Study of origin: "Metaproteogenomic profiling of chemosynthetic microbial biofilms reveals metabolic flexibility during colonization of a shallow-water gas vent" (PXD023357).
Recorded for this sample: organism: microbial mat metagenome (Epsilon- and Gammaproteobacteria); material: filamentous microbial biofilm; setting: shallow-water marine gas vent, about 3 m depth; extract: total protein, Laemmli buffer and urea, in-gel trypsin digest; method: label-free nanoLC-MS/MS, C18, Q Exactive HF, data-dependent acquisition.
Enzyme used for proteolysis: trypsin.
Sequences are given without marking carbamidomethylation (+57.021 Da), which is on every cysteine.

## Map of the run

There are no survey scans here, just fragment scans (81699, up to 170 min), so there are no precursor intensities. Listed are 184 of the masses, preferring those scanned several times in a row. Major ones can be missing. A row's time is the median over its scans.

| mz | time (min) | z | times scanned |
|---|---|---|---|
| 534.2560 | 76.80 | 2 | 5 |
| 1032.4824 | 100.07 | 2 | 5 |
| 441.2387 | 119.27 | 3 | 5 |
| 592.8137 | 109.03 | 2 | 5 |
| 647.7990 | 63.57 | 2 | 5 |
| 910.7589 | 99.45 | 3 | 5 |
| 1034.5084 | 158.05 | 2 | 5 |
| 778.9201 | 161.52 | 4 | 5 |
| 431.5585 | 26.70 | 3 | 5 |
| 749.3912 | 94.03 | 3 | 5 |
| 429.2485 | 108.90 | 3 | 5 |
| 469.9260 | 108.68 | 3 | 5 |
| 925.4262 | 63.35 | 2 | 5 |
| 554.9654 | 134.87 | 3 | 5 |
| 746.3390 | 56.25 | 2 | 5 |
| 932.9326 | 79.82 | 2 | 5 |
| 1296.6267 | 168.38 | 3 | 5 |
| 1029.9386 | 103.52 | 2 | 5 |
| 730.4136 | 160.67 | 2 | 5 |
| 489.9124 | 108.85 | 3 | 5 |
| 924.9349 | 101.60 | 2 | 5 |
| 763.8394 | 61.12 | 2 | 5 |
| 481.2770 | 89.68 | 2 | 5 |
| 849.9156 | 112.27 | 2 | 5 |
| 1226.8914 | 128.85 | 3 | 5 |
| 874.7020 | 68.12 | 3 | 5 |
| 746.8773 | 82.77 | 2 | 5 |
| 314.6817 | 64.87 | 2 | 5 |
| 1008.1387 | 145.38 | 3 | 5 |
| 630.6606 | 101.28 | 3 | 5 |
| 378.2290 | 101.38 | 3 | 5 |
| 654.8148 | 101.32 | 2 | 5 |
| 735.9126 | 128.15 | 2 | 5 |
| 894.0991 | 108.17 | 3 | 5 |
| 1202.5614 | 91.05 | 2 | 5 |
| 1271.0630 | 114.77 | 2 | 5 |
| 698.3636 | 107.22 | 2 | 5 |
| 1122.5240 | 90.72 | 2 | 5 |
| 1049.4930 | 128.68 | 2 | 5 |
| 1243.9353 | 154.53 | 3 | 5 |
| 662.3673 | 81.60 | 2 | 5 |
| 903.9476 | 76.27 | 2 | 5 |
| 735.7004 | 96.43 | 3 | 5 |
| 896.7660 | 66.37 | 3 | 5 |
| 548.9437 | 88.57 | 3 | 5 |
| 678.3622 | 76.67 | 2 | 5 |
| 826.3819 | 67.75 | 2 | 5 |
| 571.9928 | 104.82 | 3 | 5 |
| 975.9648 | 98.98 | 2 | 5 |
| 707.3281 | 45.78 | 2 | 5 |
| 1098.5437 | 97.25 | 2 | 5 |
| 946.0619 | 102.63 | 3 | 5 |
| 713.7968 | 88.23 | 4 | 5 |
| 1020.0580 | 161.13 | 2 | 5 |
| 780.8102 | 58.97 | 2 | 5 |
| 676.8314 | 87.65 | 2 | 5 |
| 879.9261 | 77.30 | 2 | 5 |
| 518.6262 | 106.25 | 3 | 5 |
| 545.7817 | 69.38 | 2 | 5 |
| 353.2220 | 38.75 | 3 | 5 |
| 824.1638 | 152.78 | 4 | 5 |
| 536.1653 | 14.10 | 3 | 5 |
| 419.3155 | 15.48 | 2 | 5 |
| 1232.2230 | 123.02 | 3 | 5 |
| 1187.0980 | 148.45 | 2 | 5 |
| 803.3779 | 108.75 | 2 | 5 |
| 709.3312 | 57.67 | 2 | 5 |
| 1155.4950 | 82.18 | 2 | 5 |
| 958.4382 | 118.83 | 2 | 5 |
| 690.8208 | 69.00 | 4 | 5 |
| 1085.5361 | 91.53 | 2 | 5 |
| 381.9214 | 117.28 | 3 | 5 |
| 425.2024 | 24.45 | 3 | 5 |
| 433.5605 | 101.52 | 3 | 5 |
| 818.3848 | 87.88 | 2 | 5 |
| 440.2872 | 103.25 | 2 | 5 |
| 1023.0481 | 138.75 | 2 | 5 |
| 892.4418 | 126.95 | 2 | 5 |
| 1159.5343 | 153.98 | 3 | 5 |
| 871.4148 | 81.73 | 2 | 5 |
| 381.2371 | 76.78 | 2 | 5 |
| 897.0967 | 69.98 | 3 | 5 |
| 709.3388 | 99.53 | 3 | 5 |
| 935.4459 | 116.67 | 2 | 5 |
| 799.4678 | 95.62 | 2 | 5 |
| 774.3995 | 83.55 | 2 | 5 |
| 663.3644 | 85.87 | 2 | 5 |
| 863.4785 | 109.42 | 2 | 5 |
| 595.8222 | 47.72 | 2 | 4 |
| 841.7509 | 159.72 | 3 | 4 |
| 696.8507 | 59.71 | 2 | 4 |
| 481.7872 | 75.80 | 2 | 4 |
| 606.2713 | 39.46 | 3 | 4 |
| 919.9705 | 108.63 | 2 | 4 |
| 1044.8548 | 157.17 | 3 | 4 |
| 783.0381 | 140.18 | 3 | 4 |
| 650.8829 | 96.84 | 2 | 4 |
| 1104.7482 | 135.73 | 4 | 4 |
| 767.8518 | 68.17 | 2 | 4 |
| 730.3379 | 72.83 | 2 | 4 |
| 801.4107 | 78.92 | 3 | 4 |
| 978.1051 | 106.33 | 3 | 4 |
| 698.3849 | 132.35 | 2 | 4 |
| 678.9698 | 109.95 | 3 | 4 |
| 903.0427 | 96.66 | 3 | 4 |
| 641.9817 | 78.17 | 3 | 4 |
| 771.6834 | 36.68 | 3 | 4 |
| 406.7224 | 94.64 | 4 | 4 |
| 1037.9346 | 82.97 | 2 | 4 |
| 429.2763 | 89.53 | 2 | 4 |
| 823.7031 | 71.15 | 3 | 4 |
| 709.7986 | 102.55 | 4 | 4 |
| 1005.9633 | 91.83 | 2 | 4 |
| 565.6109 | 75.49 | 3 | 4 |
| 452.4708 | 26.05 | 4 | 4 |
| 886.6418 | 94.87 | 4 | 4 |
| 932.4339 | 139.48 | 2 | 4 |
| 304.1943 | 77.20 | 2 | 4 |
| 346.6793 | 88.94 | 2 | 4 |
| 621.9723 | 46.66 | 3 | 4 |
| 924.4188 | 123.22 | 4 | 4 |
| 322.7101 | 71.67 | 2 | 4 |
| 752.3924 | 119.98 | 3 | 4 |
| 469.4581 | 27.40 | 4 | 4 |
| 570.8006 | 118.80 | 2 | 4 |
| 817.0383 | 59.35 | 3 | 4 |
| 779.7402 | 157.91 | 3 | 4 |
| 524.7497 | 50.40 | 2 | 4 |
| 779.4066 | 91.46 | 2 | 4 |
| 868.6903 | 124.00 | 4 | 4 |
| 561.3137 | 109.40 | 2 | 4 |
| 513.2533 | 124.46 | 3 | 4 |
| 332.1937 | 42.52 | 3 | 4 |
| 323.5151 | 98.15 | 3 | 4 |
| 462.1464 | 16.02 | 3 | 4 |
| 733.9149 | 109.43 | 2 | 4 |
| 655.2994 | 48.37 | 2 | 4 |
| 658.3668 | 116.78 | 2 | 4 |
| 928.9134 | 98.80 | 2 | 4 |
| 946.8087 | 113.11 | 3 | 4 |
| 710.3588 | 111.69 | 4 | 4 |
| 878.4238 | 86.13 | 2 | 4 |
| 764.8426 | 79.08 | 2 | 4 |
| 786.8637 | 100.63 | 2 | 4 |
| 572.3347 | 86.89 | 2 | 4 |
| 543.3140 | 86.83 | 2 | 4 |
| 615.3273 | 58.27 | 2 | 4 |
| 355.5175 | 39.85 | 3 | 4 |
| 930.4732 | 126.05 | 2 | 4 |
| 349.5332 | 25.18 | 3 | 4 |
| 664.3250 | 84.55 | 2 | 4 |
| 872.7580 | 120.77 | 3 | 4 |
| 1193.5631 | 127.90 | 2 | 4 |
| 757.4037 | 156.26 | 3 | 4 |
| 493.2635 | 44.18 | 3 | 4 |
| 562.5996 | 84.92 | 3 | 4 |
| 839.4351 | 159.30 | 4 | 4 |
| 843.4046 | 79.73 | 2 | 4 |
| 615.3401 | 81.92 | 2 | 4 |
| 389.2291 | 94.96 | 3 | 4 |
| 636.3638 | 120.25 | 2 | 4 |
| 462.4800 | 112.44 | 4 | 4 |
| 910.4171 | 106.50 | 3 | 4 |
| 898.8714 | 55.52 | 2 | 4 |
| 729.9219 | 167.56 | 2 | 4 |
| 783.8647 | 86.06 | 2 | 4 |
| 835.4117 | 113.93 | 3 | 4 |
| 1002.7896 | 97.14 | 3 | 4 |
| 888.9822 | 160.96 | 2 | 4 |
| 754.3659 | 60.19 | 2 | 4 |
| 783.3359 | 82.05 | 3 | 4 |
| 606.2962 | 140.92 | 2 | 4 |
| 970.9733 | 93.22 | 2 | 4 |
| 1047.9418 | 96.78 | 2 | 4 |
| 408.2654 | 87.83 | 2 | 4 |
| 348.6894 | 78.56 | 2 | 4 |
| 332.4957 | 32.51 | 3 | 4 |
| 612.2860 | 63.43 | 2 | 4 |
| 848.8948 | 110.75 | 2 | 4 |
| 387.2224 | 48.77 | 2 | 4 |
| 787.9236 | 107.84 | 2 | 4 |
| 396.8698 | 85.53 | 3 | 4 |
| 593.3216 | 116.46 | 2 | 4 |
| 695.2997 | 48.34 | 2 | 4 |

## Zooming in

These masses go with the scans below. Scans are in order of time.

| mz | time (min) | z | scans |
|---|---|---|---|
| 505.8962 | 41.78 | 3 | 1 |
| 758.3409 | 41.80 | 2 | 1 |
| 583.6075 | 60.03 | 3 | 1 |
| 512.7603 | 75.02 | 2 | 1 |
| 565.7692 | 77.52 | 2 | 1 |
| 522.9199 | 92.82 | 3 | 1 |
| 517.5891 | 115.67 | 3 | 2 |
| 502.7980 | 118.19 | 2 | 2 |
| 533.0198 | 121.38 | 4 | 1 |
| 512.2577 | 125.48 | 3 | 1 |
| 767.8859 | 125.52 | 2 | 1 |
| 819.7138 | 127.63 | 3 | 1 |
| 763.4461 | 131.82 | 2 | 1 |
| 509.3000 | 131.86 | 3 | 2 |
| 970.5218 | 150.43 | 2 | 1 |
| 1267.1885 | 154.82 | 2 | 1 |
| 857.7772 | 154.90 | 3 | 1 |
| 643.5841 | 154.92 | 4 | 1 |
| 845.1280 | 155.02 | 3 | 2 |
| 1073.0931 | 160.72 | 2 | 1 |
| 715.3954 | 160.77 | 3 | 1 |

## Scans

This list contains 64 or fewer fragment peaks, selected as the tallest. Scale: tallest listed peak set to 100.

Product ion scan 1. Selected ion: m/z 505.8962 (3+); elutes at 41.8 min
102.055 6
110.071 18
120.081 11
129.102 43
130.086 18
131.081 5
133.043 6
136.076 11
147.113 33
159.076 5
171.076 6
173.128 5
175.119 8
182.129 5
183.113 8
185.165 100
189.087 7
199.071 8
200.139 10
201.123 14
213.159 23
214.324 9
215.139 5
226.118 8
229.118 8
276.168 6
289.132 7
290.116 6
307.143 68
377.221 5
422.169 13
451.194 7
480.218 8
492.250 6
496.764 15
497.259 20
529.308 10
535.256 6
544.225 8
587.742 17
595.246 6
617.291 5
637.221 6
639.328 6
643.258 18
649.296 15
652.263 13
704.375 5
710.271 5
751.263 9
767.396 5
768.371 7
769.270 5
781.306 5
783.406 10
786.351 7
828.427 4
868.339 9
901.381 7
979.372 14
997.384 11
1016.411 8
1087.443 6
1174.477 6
Interpretation: LVESADDHNIDCK [secure]
Fragment assignments: 102.055 (imm(E)) | 110.071 (imm(H)) | 129.102 (y1-H2O) | 130.086 (y1-NH3) | 131.081 (SA-CO internal) | 133.043 (imm(C(cam))) | 147.113 (y1) | 159.076 (SA internal) | 185.165 (a2) | 201.123 (VE-CO internal) | 213.159 (b2) | 229.118 (VE internal) | 289.132 (y2-H2O) | 290.116 (y2-NH3) | 307.143 (y2) | 422.169 (y3) | 451.194 (y7²⁺) | 480.218 (DHNI internal) | 535.256 (y4) | 544.225 (y9²⁺) | 587.742 (y10²⁺) | 643.258 (y11-H2O²⁺) | 649.296 (y5) | 652.263 (y11²⁺) | 786.351 (y6) | 901.381 (y7) | 1016.411 (y8) | 1087.443 (y9) | 1174.477 (y10)

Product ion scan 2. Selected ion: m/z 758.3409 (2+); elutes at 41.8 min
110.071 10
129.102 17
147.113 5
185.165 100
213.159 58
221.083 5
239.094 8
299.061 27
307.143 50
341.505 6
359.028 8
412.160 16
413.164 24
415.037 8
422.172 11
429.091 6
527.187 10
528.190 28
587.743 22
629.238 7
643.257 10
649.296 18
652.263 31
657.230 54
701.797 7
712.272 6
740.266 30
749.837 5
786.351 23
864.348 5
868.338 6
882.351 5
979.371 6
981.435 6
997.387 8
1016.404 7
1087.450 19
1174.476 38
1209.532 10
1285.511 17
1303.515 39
The same neutral mass as scan 1, in a different charge state and at about the same time. Shared peaks include that scan's y3, y5, y6, y8, y9, y10, y10²⁺ and y11²⁺.
Interpretation: LVESADDHNIDCK [secure]
Fragment assignments: 110.071 (imm(H)) | 129.102 (y1-H2O) | 147.113 (y1) | 185.165 (a2) | 213.159 (b2) | 307.143 (y2) | 422.172 (y3) | 587.743 (y10²⁺) | 643.257 (y11-H2O²⁺) | 649.296 (y5) | 652.263 (y11²⁺) | 701.797 (y12²⁺) | 749.837 (precursor-NH3²⁺) | 786.351 (y6) | 981.435 (b9) | 1016.404 (y8) | 1087.450 (y9) | 1174.476 (y10) | 1209.532 (b11) | 1285.511 (y11-H2O) | 1303.515 (y11)

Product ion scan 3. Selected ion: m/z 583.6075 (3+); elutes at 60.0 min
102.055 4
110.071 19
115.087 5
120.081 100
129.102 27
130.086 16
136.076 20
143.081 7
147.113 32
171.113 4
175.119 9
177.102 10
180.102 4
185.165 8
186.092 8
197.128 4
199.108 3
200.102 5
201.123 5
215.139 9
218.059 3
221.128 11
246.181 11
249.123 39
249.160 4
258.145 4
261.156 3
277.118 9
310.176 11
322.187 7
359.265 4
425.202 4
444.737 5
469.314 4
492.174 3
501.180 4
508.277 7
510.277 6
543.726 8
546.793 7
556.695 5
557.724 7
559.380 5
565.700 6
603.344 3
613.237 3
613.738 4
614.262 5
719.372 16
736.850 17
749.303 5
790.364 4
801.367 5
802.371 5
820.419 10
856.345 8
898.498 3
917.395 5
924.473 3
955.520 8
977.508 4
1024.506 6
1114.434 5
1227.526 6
Interpretation: FEGCYHGHSDSLLVK [secure]
Fragment assignments: 102.055 (imm(E)) | 110.071 (imm(H)) | 120.081 (imm(F)) | 129.102 (y1-H2O) | 130.086 (y1-NH3) | 136.076 (imm(Y)) | 147.113 (y1) | 201.123 (SL internal) | 218.059 (GC internal) | 246.181 (y2) | 249.123 (a2) | 277.118 (b2) | 359.265 (y3) | 546.793 (y10²⁺) | 559.380 (y5) | 736.850 (y13²⁺) | 801.367 (y14²⁺) | 898.498 (y8) | 955.520 (y9)

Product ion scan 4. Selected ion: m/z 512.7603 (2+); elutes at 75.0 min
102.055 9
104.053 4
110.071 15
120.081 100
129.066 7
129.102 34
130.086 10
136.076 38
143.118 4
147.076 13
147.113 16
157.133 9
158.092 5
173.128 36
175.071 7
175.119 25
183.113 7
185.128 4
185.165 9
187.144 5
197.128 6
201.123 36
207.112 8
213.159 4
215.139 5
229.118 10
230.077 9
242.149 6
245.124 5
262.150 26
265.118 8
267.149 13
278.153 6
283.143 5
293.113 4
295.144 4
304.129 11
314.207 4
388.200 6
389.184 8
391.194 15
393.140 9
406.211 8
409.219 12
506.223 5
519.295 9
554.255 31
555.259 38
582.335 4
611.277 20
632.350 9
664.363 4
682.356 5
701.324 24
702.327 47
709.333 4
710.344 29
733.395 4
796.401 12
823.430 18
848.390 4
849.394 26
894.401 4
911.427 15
Interpretation: IDNYLQMK [secure]
Fragment assignments: 104.053 (imm(M)) | 129.102 (y1-H2O) | 130.086 (y1-NH3) | 136.076 (imm(Y)) | 147.113 (y1) | 201.123 (a2) | 229.118 (b2) | 278.153 (y2) | 388.200 (y3-H2O) | 389.184 (y3-NH3) | 391.194 (NYL internal) | 393.140 (DNY internal) | 406.211 (y3) | 506.223 (b4) | 519.295 (y4) | 682.356 (y5) | 796.401 (y6) | 894.401 (y7-NH3) | 911.427 (y7)

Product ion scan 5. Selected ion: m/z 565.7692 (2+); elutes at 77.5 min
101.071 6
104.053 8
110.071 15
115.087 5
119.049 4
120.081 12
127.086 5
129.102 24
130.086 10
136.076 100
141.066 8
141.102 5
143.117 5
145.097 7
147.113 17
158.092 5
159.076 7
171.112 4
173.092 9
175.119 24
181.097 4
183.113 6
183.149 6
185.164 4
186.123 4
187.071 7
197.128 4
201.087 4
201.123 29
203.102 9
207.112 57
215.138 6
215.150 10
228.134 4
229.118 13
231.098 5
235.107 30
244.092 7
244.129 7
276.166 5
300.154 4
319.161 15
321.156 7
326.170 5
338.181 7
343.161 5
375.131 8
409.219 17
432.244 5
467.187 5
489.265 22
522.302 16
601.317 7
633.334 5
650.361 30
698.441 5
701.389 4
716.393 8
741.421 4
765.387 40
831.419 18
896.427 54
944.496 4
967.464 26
Interpretation: YAMDQIAYR [secure]
Fragment assignments: 101.071 (imm(Q)) | 104.053 (imm(M)) | 136.076 (imm(Y)) | 158.092 (y1-NH3) | 175.119 (y1) | 207.112 (a2) | 235.107 (b2) | 244.092 (DQ internal) | 321.156 (y2-NH3) | 338.181 (y2) | 375.131 (MDQ internal) | 409.219 (y3) | 522.302 (y4) | 633.334 (y5-NH3) | 650.361 (y5) | 765.387 (y6) | 896.427 (y7) | 967.464 (y8)

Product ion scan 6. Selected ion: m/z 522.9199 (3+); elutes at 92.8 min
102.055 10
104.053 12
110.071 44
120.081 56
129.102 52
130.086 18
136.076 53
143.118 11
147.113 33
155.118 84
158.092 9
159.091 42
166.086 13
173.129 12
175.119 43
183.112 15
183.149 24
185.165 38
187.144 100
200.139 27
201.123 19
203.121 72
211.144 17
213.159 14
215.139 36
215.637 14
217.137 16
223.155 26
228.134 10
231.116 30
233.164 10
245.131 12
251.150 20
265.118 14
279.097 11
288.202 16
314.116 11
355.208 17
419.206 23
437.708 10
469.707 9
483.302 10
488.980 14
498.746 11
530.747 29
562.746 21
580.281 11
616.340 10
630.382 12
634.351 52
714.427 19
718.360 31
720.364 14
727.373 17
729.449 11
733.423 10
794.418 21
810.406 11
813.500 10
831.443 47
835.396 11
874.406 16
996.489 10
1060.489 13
Interpretation: VMLVWM[Oxidation]DEKPM[Oxidation]R [probable]
Fragment assignments: 102.055 (imm(E)) | 104.053 (imm(M)) | 158.092 (y1-NH3) | 159.091 (imm(W)) | 175.119 (y1) | 203.121 (a2) | 231.116 (b2) | 355.208 (y3-CH4SO) | 419.206 (y3) | 437.708 (y7-CH4SO²⁺) | 469.707 (y7²⁺) | 483.302 (y4-CH4SO) | 530.747 (y8-CH4SO²⁺) | 562.746 (y8²⁺) | 727.373 (y6-CH4SO) | 874.406 (y7-CH4SO) | 1060.489 (y8-CH4SO)

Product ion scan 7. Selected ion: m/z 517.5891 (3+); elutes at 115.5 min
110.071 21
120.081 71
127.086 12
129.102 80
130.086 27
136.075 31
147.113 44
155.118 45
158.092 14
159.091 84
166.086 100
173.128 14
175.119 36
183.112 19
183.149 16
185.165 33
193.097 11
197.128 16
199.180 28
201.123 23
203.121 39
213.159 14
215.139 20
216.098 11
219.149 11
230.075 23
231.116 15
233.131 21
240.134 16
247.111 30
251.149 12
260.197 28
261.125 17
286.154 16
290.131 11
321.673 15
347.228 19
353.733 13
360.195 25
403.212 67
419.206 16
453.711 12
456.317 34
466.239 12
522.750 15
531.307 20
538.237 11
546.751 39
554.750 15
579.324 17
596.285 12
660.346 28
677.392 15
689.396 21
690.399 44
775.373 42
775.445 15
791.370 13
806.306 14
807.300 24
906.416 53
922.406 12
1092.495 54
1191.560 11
Interpretation: VM[Oxidation]LVWMDEKPMR [secure]
Fragment assignments: 158.092 (y1-NH3) | 159.091 (imm(W)) | 175.119 (y1) | 183.112 (b2-CH4SO) | 247.111 (b2) | 321.673 (y5-H2O²⁺) | 360.195 (b3) | 403.212 (y3) | 453.711 (y7²⁺) | 531.307 (y4) | 538.237 (y8-NH3²⁺) | 546.751 (y8²⁺) | 596.285 (y9²⁺) | 660.346 (y5) | 775.373 (y6) | 906.416 (y7) | 1092.495 (y8) | 1191.560 (y9)

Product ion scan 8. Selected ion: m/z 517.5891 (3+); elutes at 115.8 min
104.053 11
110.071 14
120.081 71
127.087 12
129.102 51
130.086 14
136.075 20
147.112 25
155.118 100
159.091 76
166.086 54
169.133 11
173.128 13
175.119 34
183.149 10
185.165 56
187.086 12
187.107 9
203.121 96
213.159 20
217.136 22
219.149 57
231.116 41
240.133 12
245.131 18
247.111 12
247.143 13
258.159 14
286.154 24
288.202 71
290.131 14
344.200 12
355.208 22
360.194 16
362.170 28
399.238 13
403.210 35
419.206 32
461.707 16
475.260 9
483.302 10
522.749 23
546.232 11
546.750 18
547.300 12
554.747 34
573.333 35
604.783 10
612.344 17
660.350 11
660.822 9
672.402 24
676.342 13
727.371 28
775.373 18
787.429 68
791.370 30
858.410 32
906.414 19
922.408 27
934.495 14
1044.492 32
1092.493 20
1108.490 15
Relative to scan 6, this peptide measures about 15.99 Da lighter. Recurring here: scan 6's b2, y1 and y3. Moved by the same mass, divided by the ion's charge: scan 6's y7²⁺ to 461.707, y8²⁺ to 554.747.
Interpretation: VMLVWMDEKPM[Oxidation]R [probable]
Fragment assignments: 104.053 (imm(M)) | 159.091 (imm(W)) | 175.119 (y1) | 203.121 (a2) | 231.116 (b2) | 344.200 (b3) | 355.208 (y3-CH4SO) | 399.238 (LVW internal) | 419.206 (y3) | 461.707 (y7²⁺) | 483.302 (y4-CH4SO) | 522.749 (y8-CH4SO²⁺) | 546.232 (y8-NH3²⁺) | 547.300 (y4) | 554.747 (y8²⁺) | 612.344 (y5-CH4SO) | 660.822 (y10²⁺) | 676.342 (y5) | 727.371 (y6-CH4SO) | 791.370 (y6) | 858.410 (y7-CH4SO) | 922.408 (y7) | 1044.492 (y8-CH4SO) | 1108.490 (y8)

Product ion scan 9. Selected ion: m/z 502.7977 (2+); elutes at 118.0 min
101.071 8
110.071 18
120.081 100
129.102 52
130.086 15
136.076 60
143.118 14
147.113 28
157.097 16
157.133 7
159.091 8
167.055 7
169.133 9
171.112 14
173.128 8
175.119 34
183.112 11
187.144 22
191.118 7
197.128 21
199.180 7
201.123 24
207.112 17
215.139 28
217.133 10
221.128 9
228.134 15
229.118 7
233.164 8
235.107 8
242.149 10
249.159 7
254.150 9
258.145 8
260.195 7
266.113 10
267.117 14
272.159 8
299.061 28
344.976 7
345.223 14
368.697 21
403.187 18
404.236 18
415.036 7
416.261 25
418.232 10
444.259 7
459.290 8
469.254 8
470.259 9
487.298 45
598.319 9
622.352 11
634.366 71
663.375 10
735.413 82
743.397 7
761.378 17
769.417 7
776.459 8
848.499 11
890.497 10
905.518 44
Interpretation: VGLTFAAGLR [secure]
Fragment assignments: 120.081 (imm(F)) | 129.102 (a2) | 143.118 (GL-CO internal) | 157.097 (b2) | 171.112 (GL internal) | 175.119 (y1) | 187.144 (LT-CO internal) | 197.128 (LT-H2O internal) | 215.139 (LT internal) | 242.149 (AGL internal) | 254.150 (GLT-H2O internal) | 272.159 (GLT internal) | 345.223 (y3) | 416.261 (y4) | 444.259 (y9-H2O²⁺) | 487.298 (y5) | 634.366 (y6) | 735.413 (y7) | 848.499 (y8) | 905.518 (y9)

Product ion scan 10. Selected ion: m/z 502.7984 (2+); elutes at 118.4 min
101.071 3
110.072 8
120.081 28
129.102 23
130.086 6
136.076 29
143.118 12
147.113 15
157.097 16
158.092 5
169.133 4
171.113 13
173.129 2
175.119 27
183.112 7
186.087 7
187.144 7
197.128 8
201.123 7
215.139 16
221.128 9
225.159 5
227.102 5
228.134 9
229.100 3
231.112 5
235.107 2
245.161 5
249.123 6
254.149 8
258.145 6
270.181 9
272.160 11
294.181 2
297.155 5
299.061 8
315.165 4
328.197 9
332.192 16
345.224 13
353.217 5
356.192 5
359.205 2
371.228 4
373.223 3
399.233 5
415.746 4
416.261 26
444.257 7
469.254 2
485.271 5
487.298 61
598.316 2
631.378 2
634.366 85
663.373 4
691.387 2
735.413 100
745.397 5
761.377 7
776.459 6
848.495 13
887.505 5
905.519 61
The same precursor as scan 9 and at about the same time. Recurring here: scan 9's y1, y3, y4, y5, y6, y7, y8 and y9.
Interpretation: VGLTFAAGLR [secure]
Fragment assignments: 120.081 (imm(F)) | 129.102 (a2) | 143.118 (GL-CO internal) | 157.097 (b2) | 158.092 (y1-NH3) | 171.113 (GL internal) | 175.119 (y1) | 187.144 (LT-CO internal) | 197.128 (LT-H2O internal) | 215.139 (LT internal) | 221.128 (TF-CO internal) | 231.112 (TF-H2O internal) | 249.123 (TF internal) | 254.149 (GLT-H2O internal) | 270.181 (b3) | 272.160 (GLT internal) | 328.197 (y3-NH3) | 345.224 (y3) | 353.217 (b4-H2O) | 359.205 (y7-H2O²⁺) | 371.228 (b4) | 399.233 (y4-NH3) | 415.746 (y8-H2O²⁺) | 416.261 (y4) | 444.257 (y9-H2O²⁺) | 487.298 (y5) | 634.366 (y6) | 735.413 (y7) | 848.495 (y8) | 887.505 (y9-H2O) | 905.519 (y9)

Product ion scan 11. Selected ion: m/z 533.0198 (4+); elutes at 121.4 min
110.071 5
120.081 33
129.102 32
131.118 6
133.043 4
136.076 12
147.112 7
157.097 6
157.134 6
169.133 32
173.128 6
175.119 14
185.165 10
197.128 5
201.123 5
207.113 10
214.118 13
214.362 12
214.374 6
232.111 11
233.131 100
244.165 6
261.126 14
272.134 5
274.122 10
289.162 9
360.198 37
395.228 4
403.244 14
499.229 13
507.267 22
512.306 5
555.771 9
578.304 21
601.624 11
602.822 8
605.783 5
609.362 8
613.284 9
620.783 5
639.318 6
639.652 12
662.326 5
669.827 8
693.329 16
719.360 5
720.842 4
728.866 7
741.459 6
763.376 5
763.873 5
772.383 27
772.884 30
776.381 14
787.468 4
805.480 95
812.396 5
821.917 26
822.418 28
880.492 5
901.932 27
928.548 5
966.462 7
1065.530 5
Interpretation: GGVICVSHDRELIDAFANR [secure]
Fragment assignments: 110.071 (imm(H)) | 120.081 (imm(F)) | 133.043 (imm(C(cam))) | 175.119 (y1) | 214.118 (b3) | 272.134 (y2-NH3) | 289.162 (y2) | 360.198 (y3) | 507.267 (y4) | 578.304 (y5) | 601.624 (y15³⁺) | 602.822 (y10²⁺) | 605.783 (b11²⁺) | 639.318 (y16³⁺) | 639.652 (y16³⁺ M+1) | 662.326 (b12²⁺) | 693.329 (y6) | 728.866 (y12²⁺) | 763.376 (y13-H2O²⁺) | 763.873 (y13-NH3²⁺) | 772.383 (y13²⁺) | 772.884 (y13²⁺ M+1) | 776.381 (b14²⁺) | 821.917 (y14²⁺) | 822.418 (y14²⁺ M+1) | 901.932 (y15²⁺)

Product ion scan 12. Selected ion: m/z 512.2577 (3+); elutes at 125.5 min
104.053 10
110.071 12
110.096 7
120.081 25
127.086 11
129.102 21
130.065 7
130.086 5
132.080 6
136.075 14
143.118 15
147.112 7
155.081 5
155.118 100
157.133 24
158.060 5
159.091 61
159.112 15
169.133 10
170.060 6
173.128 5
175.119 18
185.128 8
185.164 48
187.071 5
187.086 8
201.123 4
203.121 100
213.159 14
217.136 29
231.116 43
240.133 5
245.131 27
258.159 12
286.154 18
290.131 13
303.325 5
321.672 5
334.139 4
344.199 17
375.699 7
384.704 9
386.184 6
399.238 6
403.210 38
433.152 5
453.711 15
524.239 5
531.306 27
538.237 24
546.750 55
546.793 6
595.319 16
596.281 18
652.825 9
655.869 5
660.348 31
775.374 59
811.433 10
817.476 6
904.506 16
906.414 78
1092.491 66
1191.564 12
Relative to scan 7, the neutral mass is about 15.99 Da lighter. The peaks in common include scan 7's y5, y6, y7, y7²⁺, y8, y8²⁺, y9 and y9²⁺. Moved by the same mass: scan 7's b2 to 231.116, b3 to 344.199.
Interpretation: VMLVWMDEKPMR [secure]
Fragment assignments: 104.053 (imm(M)) | 159.091 (imm(W)) | 175.119 (y1) | 185.164 (LV-CO internal) | 203.121 (a2) | 213.159 (LV internal) | 217.136 (ML-CO internal) | 231.116 (b2) | 245.131 (ML internal) | 258.159 (VW-CO internal) | 286.154 (VW internal) | 321.672 (y5-H2O²⁺) | 344.199 (b3) | 386.184 (y3-NH3) | 399.238 (LVW internal) | 403.210 (y3) | 433.152 (WMD internal) | 453.711 (y7²⁺) | 531.306 (y4) | 538.237 (y8-NH3²⁺) | 546.750 (y8²⁺) | 596.281 (y9²⁺) | 652.825 (y10²⁺) | 660.348 (y5) | 775.374 (y6) | 906.414 (y7) | 1092.491 (y8) | 1191.564 (y9)

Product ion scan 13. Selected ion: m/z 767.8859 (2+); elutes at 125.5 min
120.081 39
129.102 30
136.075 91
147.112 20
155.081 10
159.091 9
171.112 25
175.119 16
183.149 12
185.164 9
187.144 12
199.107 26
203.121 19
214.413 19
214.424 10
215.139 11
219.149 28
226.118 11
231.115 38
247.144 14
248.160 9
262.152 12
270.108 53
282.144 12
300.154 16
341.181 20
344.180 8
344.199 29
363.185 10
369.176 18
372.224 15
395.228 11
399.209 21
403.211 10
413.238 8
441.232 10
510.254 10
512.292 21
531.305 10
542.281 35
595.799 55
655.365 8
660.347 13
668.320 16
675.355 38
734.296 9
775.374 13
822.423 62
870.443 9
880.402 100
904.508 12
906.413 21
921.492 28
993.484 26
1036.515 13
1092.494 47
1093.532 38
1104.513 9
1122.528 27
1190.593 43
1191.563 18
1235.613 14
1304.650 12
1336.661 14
Same neutral mass as scan 12, in a different charge state and at about the same time. Shared peaks include that scan's y1, y3, y4, y5, y6, y7, y8 and y9.
Interpretation: VMLVWMDEKPMR [secure]
Fragment assignments: 159.091 (imm(W)) | 175.119 (y1) | 203.121 (a2) | 231.115 (b2) | 344.199 (b3) | 403.211 (y3) | 531.305 (y4) | 660.347 (y5) | 775.374 (y6) | 906.413 (y7) | 1092.494 (y8) | 1191.563 (y9) | 1304.650 (y10)

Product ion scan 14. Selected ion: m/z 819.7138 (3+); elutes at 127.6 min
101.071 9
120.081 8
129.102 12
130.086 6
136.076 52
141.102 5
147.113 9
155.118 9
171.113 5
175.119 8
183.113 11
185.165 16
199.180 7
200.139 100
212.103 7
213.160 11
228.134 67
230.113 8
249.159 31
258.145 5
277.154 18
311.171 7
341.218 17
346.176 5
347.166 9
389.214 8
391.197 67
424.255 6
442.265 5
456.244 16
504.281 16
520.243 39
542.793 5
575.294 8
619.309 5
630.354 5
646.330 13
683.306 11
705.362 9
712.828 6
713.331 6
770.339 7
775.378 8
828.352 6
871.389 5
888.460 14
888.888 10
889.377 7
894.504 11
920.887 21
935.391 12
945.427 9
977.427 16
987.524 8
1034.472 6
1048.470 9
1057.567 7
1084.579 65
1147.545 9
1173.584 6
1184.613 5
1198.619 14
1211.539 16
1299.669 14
Interpretation: NIYILGEDDGGVYIDHYPM[Oxidation]EK [secure]
Fragment assignments: 129.102 (y1-H2O) | 130.086 (y1-NH3) | 136.076 (imm(Y)) | 147.113 (y1) | 171.113 (LG internal) | 200.139 (a2) | 228.134 (b2) | 249.159 (IY-CO internal) | 258.145 (y2-H2O) | 277.154 (IY internal) | 391.197 (b3) | 456.244 (y4-CH4SO) | 504.281 (b4) | 520.243 (y4) | 619.309 (y5-CH4SO) | 683.306 (y5) | 712.828 (y12²⁺) | 713.331 (y12²⁺ M+1) | 770.339 (y13²⁺) | 871.389 (y7-CH4SO) | 888.888 (y16-CH4SO²⁺) | 920.887 (y16²⁺) | 935.391 (y7) | 945.427 (y17-CH4SO²⁺) | 977.427 (y17²⁺) | 1048.470 (y8) | 1147.545 (y9-CH4SO) | 1211.539 (y9)

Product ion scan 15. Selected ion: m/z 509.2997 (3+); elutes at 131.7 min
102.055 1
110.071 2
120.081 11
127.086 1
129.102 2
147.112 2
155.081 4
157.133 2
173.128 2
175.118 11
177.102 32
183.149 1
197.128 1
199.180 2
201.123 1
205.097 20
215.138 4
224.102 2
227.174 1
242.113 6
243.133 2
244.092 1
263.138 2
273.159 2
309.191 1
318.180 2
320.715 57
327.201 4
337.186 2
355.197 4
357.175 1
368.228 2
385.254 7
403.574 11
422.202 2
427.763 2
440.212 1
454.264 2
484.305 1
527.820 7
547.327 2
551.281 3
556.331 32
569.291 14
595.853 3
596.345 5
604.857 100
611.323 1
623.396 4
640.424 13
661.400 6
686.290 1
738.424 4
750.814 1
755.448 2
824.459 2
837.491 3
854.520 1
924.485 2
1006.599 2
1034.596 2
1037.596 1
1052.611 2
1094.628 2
Interpretation: GFLPGSLVDVRPIR [secure]
Fragment assignments: 120.081 (imm(F)) | 127.086 (PG-CO internal) | 155.081 (PG internal) | 173.128 (SL-CO internal) | 175.118 (y1) | 177.102 (a2) | 201.123 (SL internal) | 205.097 (b2) | 224.102 (PGS-H2O internal) | 242.113 (PGS internal) | 318.180 (b3) | 320.715 (y5²⁺) | 355.197 (LPGS internal) | 368.228 (y3-NH3) | 385.254 (y3) | 403.574 (y11³⁺) | 427.763 (y7²⁺) | 454.264 (PGSLV internal) | 484.305 (y8²⁺) | 527.820 (y9²⁺) | 547.327 (y10-H2O²⁺) | 556.331 (y10²⁺) | 569.291 (PGSLVD internal) | 595.853 (y11-H2O²⁺) | 596.345 (y11-NH3²⁺) | 604.857 (y11²⁺) | 623.396 (y5-NH3) | 640.424 (y5) | 661.400 (y12²⁺) | 738.424 (y6-NH3) | 755.448 (y6) | 837.491 (y7-NH3) | 854.520 (y7) | 1094.628 (y10-NH3)

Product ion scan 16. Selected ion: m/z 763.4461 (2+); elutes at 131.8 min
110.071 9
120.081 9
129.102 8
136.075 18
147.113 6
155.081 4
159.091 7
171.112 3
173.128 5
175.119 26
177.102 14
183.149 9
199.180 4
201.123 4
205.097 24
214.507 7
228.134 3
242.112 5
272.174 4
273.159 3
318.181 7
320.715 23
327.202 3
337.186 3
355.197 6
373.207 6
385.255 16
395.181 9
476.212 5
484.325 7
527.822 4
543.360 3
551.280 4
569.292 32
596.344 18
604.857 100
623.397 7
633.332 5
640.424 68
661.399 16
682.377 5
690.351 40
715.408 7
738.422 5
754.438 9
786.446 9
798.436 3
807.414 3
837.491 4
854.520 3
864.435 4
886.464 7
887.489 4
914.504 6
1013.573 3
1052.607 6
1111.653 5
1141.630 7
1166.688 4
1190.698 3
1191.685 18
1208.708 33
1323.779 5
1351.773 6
The same neutral mass as scan 15, at another charge and at about the same time. Shared peaks include that scan's b3, y1, y3, y5, y7, y9²⁺, y11²⁺ and y12²⁺.
Interpretation: GFLPGSLVDVRPIR [secure]
Fragment assignments: 120.081 (imm(F)) | 155.081 (PG internal) | 173.128 (SL-CO internal) | 175.119 (y1) | 177.102 (a2) | 201.123 (SL internal) | 205.097 (b2) | 242.112 (PGS internal) | 318.181 (b3) | 355.197 (LPGS internal) | 385.255 (y3) | 527.822 (y9²⁺) | 569.292 (PGSLVD internal) | 596.344 (y11-NH3²⁺) | 604.857 (y11²⁺) | 623.397 (y5-NH3) | 640.424 (y5) | 661.399 (y12²⁺) | 738.422 (y6-NH3) | 754.438 (precursor-H2O²⁺) | 837.491 (y7-NH3) | 854.520 (y7) | 886.464 (b9) | 1111.653 (y10) | 1141.630 (b11) | 1190.698 (y11-H2O) | 1191.685 (y11-NH3) | 1208.708 (y11) | 1323.779 (a13) | 1351.773 (b13)

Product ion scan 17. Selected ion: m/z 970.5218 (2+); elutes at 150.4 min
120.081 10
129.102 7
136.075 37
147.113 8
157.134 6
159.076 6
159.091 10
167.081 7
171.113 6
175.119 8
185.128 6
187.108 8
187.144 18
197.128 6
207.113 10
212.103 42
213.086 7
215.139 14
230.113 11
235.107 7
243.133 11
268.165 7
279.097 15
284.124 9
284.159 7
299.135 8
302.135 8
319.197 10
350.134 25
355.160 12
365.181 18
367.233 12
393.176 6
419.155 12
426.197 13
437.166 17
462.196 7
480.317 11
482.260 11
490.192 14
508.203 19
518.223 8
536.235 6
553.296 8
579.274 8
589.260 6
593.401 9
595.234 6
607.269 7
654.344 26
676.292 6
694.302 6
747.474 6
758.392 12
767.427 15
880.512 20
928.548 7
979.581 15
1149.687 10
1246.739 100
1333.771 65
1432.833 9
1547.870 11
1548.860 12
Interpretation: ASAYDVSPGLVLLTAYATK [secure]
Fragment assignments: 129.102 (y1-H2O) | 136.075 (imm(Y)) | 147.113 (y1) | 159.076 (b2) | 171.113 (GL internal) | 187.108 (VS internal) | 187.144 (LT-CO internal) | 197.128 (LT-H2O internal) | 207.113 (AY-CO internal) | 212.103 (b3-H2O) | 215.139 (LT internal) | 230.113 (b3) | 235.107 (AY internal) | 268.165 (PGL internal) | 279.097 (YD internal) | 284.124 (DVS-H2O internal) | 284.159 (VSP internal) | 302.135 (DVS internal) | 319.197 (y3) | 350.134 (AYD internal) | 365.181 (a4) | 367.233 (PGLV internal) | 393.176 (b4) | 437.166 (SAYD internal) | 480.317 (PGLVL internal) | 482.260 (y4) | 490.192 (b5-H2O) | 508.203 (b5) | 553.296 (y5) | 579.274 (a6) | 589.260 (b6-H2O) | 593.401 (PGLVLL internal) | 607.269 (b6) | 654.344 (y6) | 676.292 (b7-H2O) | 694.302 (b7) | 767.427 (y7) | 880.512 (y8) | 979.581 (y9) | 1149.687 (y11) | 1246.739 (y12) | 1333.771 (y13) | 1432.833 (y14) | 1547.870 (y15) | 1548.860 (y15 M+1)

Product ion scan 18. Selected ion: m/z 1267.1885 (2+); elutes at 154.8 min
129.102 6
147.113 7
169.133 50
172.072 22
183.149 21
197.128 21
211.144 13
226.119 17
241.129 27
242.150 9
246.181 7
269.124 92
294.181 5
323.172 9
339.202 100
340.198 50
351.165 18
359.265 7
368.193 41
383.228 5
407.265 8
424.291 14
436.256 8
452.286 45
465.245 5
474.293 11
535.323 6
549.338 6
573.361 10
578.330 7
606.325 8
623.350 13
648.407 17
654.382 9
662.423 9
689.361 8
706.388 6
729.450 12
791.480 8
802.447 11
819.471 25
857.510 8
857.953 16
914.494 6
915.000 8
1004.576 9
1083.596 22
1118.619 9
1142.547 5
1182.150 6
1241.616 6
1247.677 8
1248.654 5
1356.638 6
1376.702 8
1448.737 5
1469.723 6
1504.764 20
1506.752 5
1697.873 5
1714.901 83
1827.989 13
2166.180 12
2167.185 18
Interpretation: GNPVPIQLPIGAEENFQGVVDLVK [secure]
Fragment assignments: 129.102 (y1-H2O) | 147.113 (y1) | 169.133 (PV-CO internal) | 172.072 (b2) | 183.149 (PI-CO internal) | 197.128 (PV internal) | 211.144 (PI internal) | 241.129 (a3) | 242.150 (IQ internal) | 246.181 (y2) | 269.124 (b3) | 294.181 (PVP internal) | 339.202 (PIQ internal) | 340.198 (a4) | 351.165 (b4-NH3) | 359.265 (y3) | 368.193 (b4) | 407.265 (PVPI internal) | 452.286 (PIQL internal) | 465.245 (b5) | 474.293 (y4) | 535.323 (PVPIQ internal) | 549.338 (PIQLP internal) | 573.361 (y5) | 578.330 (b6) | 648.407 (PVPIQL internal) | 662.423 (PIQLPI internal) | 689.361 (b7-NH3) | 706.388 (b7) | 729.450 (y7) | 791.480 (a8) | 802.447 (b8-NH3) | 819.471 (b8) | 857.510 (y8) | 857.953 (y16²⁺) | 914.494 (y17²⁺) | 915.000 (y17²⁺ M+1) | 1004.576 (y9) | 1083.596 (y20²⁺) | 1118.619 (y10) | 1376.702 (y12) | 1504.764 (y14) | 1697.873 (y16-NH3) | 1714.901 (y16) | 1827.989 (y17) | 2166.180 (y20) | 2167.185 (y20 M+1)

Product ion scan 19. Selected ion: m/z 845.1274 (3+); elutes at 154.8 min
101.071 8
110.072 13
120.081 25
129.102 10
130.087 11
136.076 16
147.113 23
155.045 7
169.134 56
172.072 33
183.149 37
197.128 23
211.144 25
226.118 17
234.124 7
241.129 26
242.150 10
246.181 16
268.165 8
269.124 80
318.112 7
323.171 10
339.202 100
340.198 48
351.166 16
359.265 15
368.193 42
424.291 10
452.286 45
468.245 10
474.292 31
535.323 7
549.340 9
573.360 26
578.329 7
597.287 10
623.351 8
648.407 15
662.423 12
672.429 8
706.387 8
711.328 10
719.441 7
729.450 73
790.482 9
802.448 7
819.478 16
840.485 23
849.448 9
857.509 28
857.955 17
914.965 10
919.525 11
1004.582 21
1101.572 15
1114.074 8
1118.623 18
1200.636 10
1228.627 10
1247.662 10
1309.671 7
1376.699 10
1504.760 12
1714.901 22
Same neutral mass as scan 18, in a different charge state and at about the same time. The peaks in common include that scan's y7, y8, y9, y10, y12, y14, y16 and y16²⁺.
Interpretation: GNPVPIQLPIGAEENFQGVVDLVK [secure]
Fragment assignments: 101.071 (imm(Q)) | 120.081 (imm(F)) | 129.102 (y1-H2O) | 130.087 (y1-NH3) | 147.113 (y1) | 155.045 (b2-NH3) | 169.134 (PV-CO internal) | 172.072 (b2) | 183.149 (PI-CO internal) | 197.128 (PV internal) | 211.144 (PI internal) | 241.129 (a3) | 242.150 (IQ internal) | 246.181 (y2) | 268.165 (PIG internal) | 269.124 (b3) | 339.202 (PIQ internal) | 340.198 (a4) | 351.166 (b4-NH3) | 359.265 (y3) | 368.193 (b4) | 452.286 (PIQL internal) | 468.245 (PIGAE internal) | 474.292 (y4) | 535.323 (PVPIQ internal) | 549.340 (PIQLP internal) | 573.360 (y5) | 578.329 (b6) | 597.287 (PIGAEE internal) | 648.407 (PVPIQL internal) | 662.423 (PIQLPI internal) | 672.429 (y6) | 706.387 (b7) | 729.450 (y7) | 802.448 (b8-NH3) | 819.478 (b8) | 840.485 (y8-NH3) | 849.448 (y16-NH3²⁺) | 857.509 (y8) | 857.955 (y16²⁺) | 1004.582 (y9) | 1118.623 (y10) | 1247.662 (y11) | 1376.699 (y12) | 1504.760 (y14) | 1714.901 (y16)

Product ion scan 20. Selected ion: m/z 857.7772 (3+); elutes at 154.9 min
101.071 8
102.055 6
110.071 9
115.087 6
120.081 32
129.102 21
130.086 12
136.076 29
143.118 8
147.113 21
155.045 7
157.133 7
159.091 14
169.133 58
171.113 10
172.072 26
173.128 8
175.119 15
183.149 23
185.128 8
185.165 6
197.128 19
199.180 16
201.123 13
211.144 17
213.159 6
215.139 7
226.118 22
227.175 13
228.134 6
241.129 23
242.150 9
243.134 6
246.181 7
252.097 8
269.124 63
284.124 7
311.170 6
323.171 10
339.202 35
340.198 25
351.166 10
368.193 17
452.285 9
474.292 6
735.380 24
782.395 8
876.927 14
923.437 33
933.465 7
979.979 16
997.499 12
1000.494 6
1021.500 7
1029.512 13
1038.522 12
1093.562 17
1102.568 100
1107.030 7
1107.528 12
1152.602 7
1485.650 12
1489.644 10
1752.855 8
Interpretation: GNPVPIQLPIGAEENFQGVVDLVK and a calcium ion in place of two protons (+37.947 Da), position not fixed by the fragments [uncertain]
Fragment assignments: 101.071 (imm(Q)) | 102.055 (imm(E)) | 120.081 (imm(F)) | 129.102 (y1-H2O) | 130.086 (y1-NH3) | 147.113 (y1) | 155.045 (b2-NH3) | 172.072 (b2) | 241.129 (a3) | 242.150 (IGA internal) | 246.181 (y2) | 252.097 (b3-NH3) | 269.124 (b3) | 311.170 (NPV internal) | 339.202 (PIQ internal) | 340.198 (a4) | 351.166 (b4-NH3) | 368.193 (b4) | 452.285 (PIQL internal) | 474.292 (y4) | 876.927 (y16²⁺) | 933.465 (y17²⁺) | 997.499 (y18²⁺) | 1093.562 (y20-H2O²⁺) | 1102.568 (y20²⁺) | 1752.855 (y16)

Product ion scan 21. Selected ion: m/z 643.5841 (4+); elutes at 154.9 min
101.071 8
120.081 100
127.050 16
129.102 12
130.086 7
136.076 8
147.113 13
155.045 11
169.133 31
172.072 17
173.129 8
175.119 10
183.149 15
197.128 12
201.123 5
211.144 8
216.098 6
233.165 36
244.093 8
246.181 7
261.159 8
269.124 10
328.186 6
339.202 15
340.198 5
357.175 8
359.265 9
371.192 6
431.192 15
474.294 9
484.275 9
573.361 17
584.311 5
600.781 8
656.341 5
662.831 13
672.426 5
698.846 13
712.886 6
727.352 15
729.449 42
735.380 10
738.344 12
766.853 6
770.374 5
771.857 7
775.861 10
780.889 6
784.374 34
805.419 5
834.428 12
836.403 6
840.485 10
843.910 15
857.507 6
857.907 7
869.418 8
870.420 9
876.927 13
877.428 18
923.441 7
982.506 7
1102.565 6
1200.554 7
Relative to scan 18, this peptide measures about 37.94 Da heavier. The peaks in common include scan 18's b3, y1, y2, y3, y4, y5, y7 and y8. Shifted by that mass, divided by the ion's charge: that scan's y16²⁺ to 876.927, y20²⁺ to 1102.565.
Interpretation: GNPVPIQLPIGAEENFQGVVDLVK, carrying a calcium ion in place of two protons (+37.947 Da) at an undetermined site [probable]
Fragment assignments: 101.071 (imm(Q)) | 120.081 (imm(F)) | 129.102 (y1-H2O) | 130.086 (y1-NH3) | 147.113 (y1) | 155.045 (b2-NH3) | 172.072 (b2) | 246.181 (y2) | 269.124 (b3) | 328.186 (VDL internal) | 339.202 (PIQ internal) | 359.265 (y3) | 371.192 (GVVD internal) | 474.294 (y4) | 573.361 (y5) | 672.426 (y6) | 729.449 (y7) | 771.857 (y14²⁺) | 840.485 (y8-NH3) | 857.507 (y8) | 876.927 (y16²⁺) | 877.428 (y16²⁺ M+1) | 1102.565 (y20²⁺)

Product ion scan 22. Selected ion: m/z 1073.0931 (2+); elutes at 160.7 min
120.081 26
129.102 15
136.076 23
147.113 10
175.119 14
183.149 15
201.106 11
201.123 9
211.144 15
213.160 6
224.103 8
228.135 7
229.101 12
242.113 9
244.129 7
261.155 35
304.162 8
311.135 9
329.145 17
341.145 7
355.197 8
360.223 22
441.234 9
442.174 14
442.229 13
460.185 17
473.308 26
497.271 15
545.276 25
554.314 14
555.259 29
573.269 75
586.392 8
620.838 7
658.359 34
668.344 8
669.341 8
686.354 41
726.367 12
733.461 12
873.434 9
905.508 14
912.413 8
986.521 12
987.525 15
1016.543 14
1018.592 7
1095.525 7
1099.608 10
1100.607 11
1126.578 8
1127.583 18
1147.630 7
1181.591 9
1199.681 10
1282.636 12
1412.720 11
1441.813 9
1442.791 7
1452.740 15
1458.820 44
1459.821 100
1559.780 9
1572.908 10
Interpretation: IPSGSMLPTLEIGDFILVNK at M+1 [secure]
Fragment assignments: 120.081 (imm(F)) | 129.102 (y1-H2O) | 147.113 (y1) | 183.149 (a2) | 211.144 (b2) | 213.160 (LV internal) | 224.103 (PSG-H2O internal) | 242.113 (PSG internal) | 244.129 (y2-NH3) | 261.155 (y2) | 329.145 (PSGS internal) | 355.197 (b4) | 360.223 (y3) | 441.234 (PTLE internal) | 442.229 (b5) | 460.185 (PSGSM internal) | 473.308 (y4) | 545.276 (a6) | 554.314 (PTLEI internal) | 555.259 (b6-H2O) | 573.269 (b6) | 586.392 (y5) | 658.359 (a7) | 668.344 (b7-H2O) | 669.341 (b7-H2O M+1) | 686.354 (b7) | 733.461 (y6) | 905.508 (y8) | 1018.592 (y9) | 1126.578 (b11) | 1127.583 (b11 M+1) | 1147.630 (y10) | 1458.820 (y13) | 1459.821 (y13 M+1)

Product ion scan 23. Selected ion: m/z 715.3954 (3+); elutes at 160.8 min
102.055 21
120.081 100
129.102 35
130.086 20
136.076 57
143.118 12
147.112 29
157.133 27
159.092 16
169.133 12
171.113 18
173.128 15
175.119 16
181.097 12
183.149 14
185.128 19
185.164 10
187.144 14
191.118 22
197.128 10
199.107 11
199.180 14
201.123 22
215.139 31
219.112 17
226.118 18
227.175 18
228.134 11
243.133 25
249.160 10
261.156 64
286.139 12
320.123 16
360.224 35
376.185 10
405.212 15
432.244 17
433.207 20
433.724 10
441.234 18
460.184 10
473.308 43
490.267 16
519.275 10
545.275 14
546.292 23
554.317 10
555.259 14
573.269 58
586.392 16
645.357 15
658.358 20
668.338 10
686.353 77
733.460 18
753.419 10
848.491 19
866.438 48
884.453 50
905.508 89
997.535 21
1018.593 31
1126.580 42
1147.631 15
Interpretation: IPSGSMLPTLEIGDFILVNK [probable]
Fragment assignments: 102.055 (imm(E)) | 120.081 (imm(F)) | 129.102 (y1-H2O) | 130.086 (y1-NH3) | 143.118 (IG-CO internal) | 147.112 (y1) | 171.113 (IG internal) | 181.097 (PT-H2O internal) | 183.149 (a2) | 187.144 (TL-CO internal) | 197.128 (TL-H2O internal) | 199.107 (PT internal) | 199.180 (IL-CO internal) | 215.139 (TL internal) | 227.175 (IL internal) | 243.133 (LE internal) | 261.156 (y2) | 286.139 (IGD internal) | 320.123 (GDF internal) | 360.224 (y3) | 376.185 (DFI internal) | 433.207 (IGDF internal) | 441.234 (PTLE internal) | 460.184 (PSGSM internal) | 473.308 (y4) | 545.275 (a6) | 554.317 (PTLEI internal) | 555.259 (b6-H2O) | 573.269 (b6) | 586.392 (y5) | 658.358 (a7) | 668.338 (b7-H2O) | 686.353 (b7) | 733.460 (y6) | 848.491 (y7) | 866.438 (b9-H2O) | 884.453 (b9) | 905.508 (y8) | 997.535 (b10) | 1018.593 (y9) | 1126.580 (b11) | 1147.631 (y10)

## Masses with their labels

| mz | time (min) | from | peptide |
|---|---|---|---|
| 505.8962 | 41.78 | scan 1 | LVESADDHNIDCK |
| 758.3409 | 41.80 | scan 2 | LVESADDHNIDCK |
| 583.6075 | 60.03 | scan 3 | FEGCYHGHSDSLLVK |
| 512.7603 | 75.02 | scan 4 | IDNYLQMK |
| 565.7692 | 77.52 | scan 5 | YAMDQIAYR |
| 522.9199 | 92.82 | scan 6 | VMLVWM[Oxidation]DEKPM[Oxidation]R |
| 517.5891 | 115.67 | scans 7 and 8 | VM[Oxidation]LVWMDEKPMR |
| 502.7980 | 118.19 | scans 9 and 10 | VGLTFAAGLR |
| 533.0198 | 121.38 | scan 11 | GGVICVSHDRELIDAFANR |
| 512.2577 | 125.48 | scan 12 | VMLVWMDEKPMR |
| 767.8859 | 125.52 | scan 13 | VMLVWMDEKPMR |
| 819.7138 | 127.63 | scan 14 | NIYILGEDDGGVYIDHYPM[Oxidation]EK |
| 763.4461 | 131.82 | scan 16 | GFLPGSLVDVRPIR |
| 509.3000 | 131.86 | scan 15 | GFLPGSLVDVRPIR |
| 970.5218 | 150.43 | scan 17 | ASAYDVSPGLVLLTAYATK |
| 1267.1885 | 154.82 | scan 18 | GNPVPIQLPIGAEENFQGVVDLVK |
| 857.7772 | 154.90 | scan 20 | GNPVPIQLPIGAEENFQGVVDLVK plus a calcium ion in place of two protons (+37.947 Da), site not determined (only a guess) |
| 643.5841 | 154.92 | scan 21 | GNPVPIQLPIGAEENFQGVVDLVK, carrying a calcium ion in place of two protons (+37.947 Da) at an undetermined site |
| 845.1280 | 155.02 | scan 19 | GNPVPIQLPIGAEENFQGVVDLVK |
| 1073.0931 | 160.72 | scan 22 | IPSGSMLPTLEIGDFILVNK at M+1 |
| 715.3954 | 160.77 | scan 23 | IPSGSMLPTLEIGDFILVNK |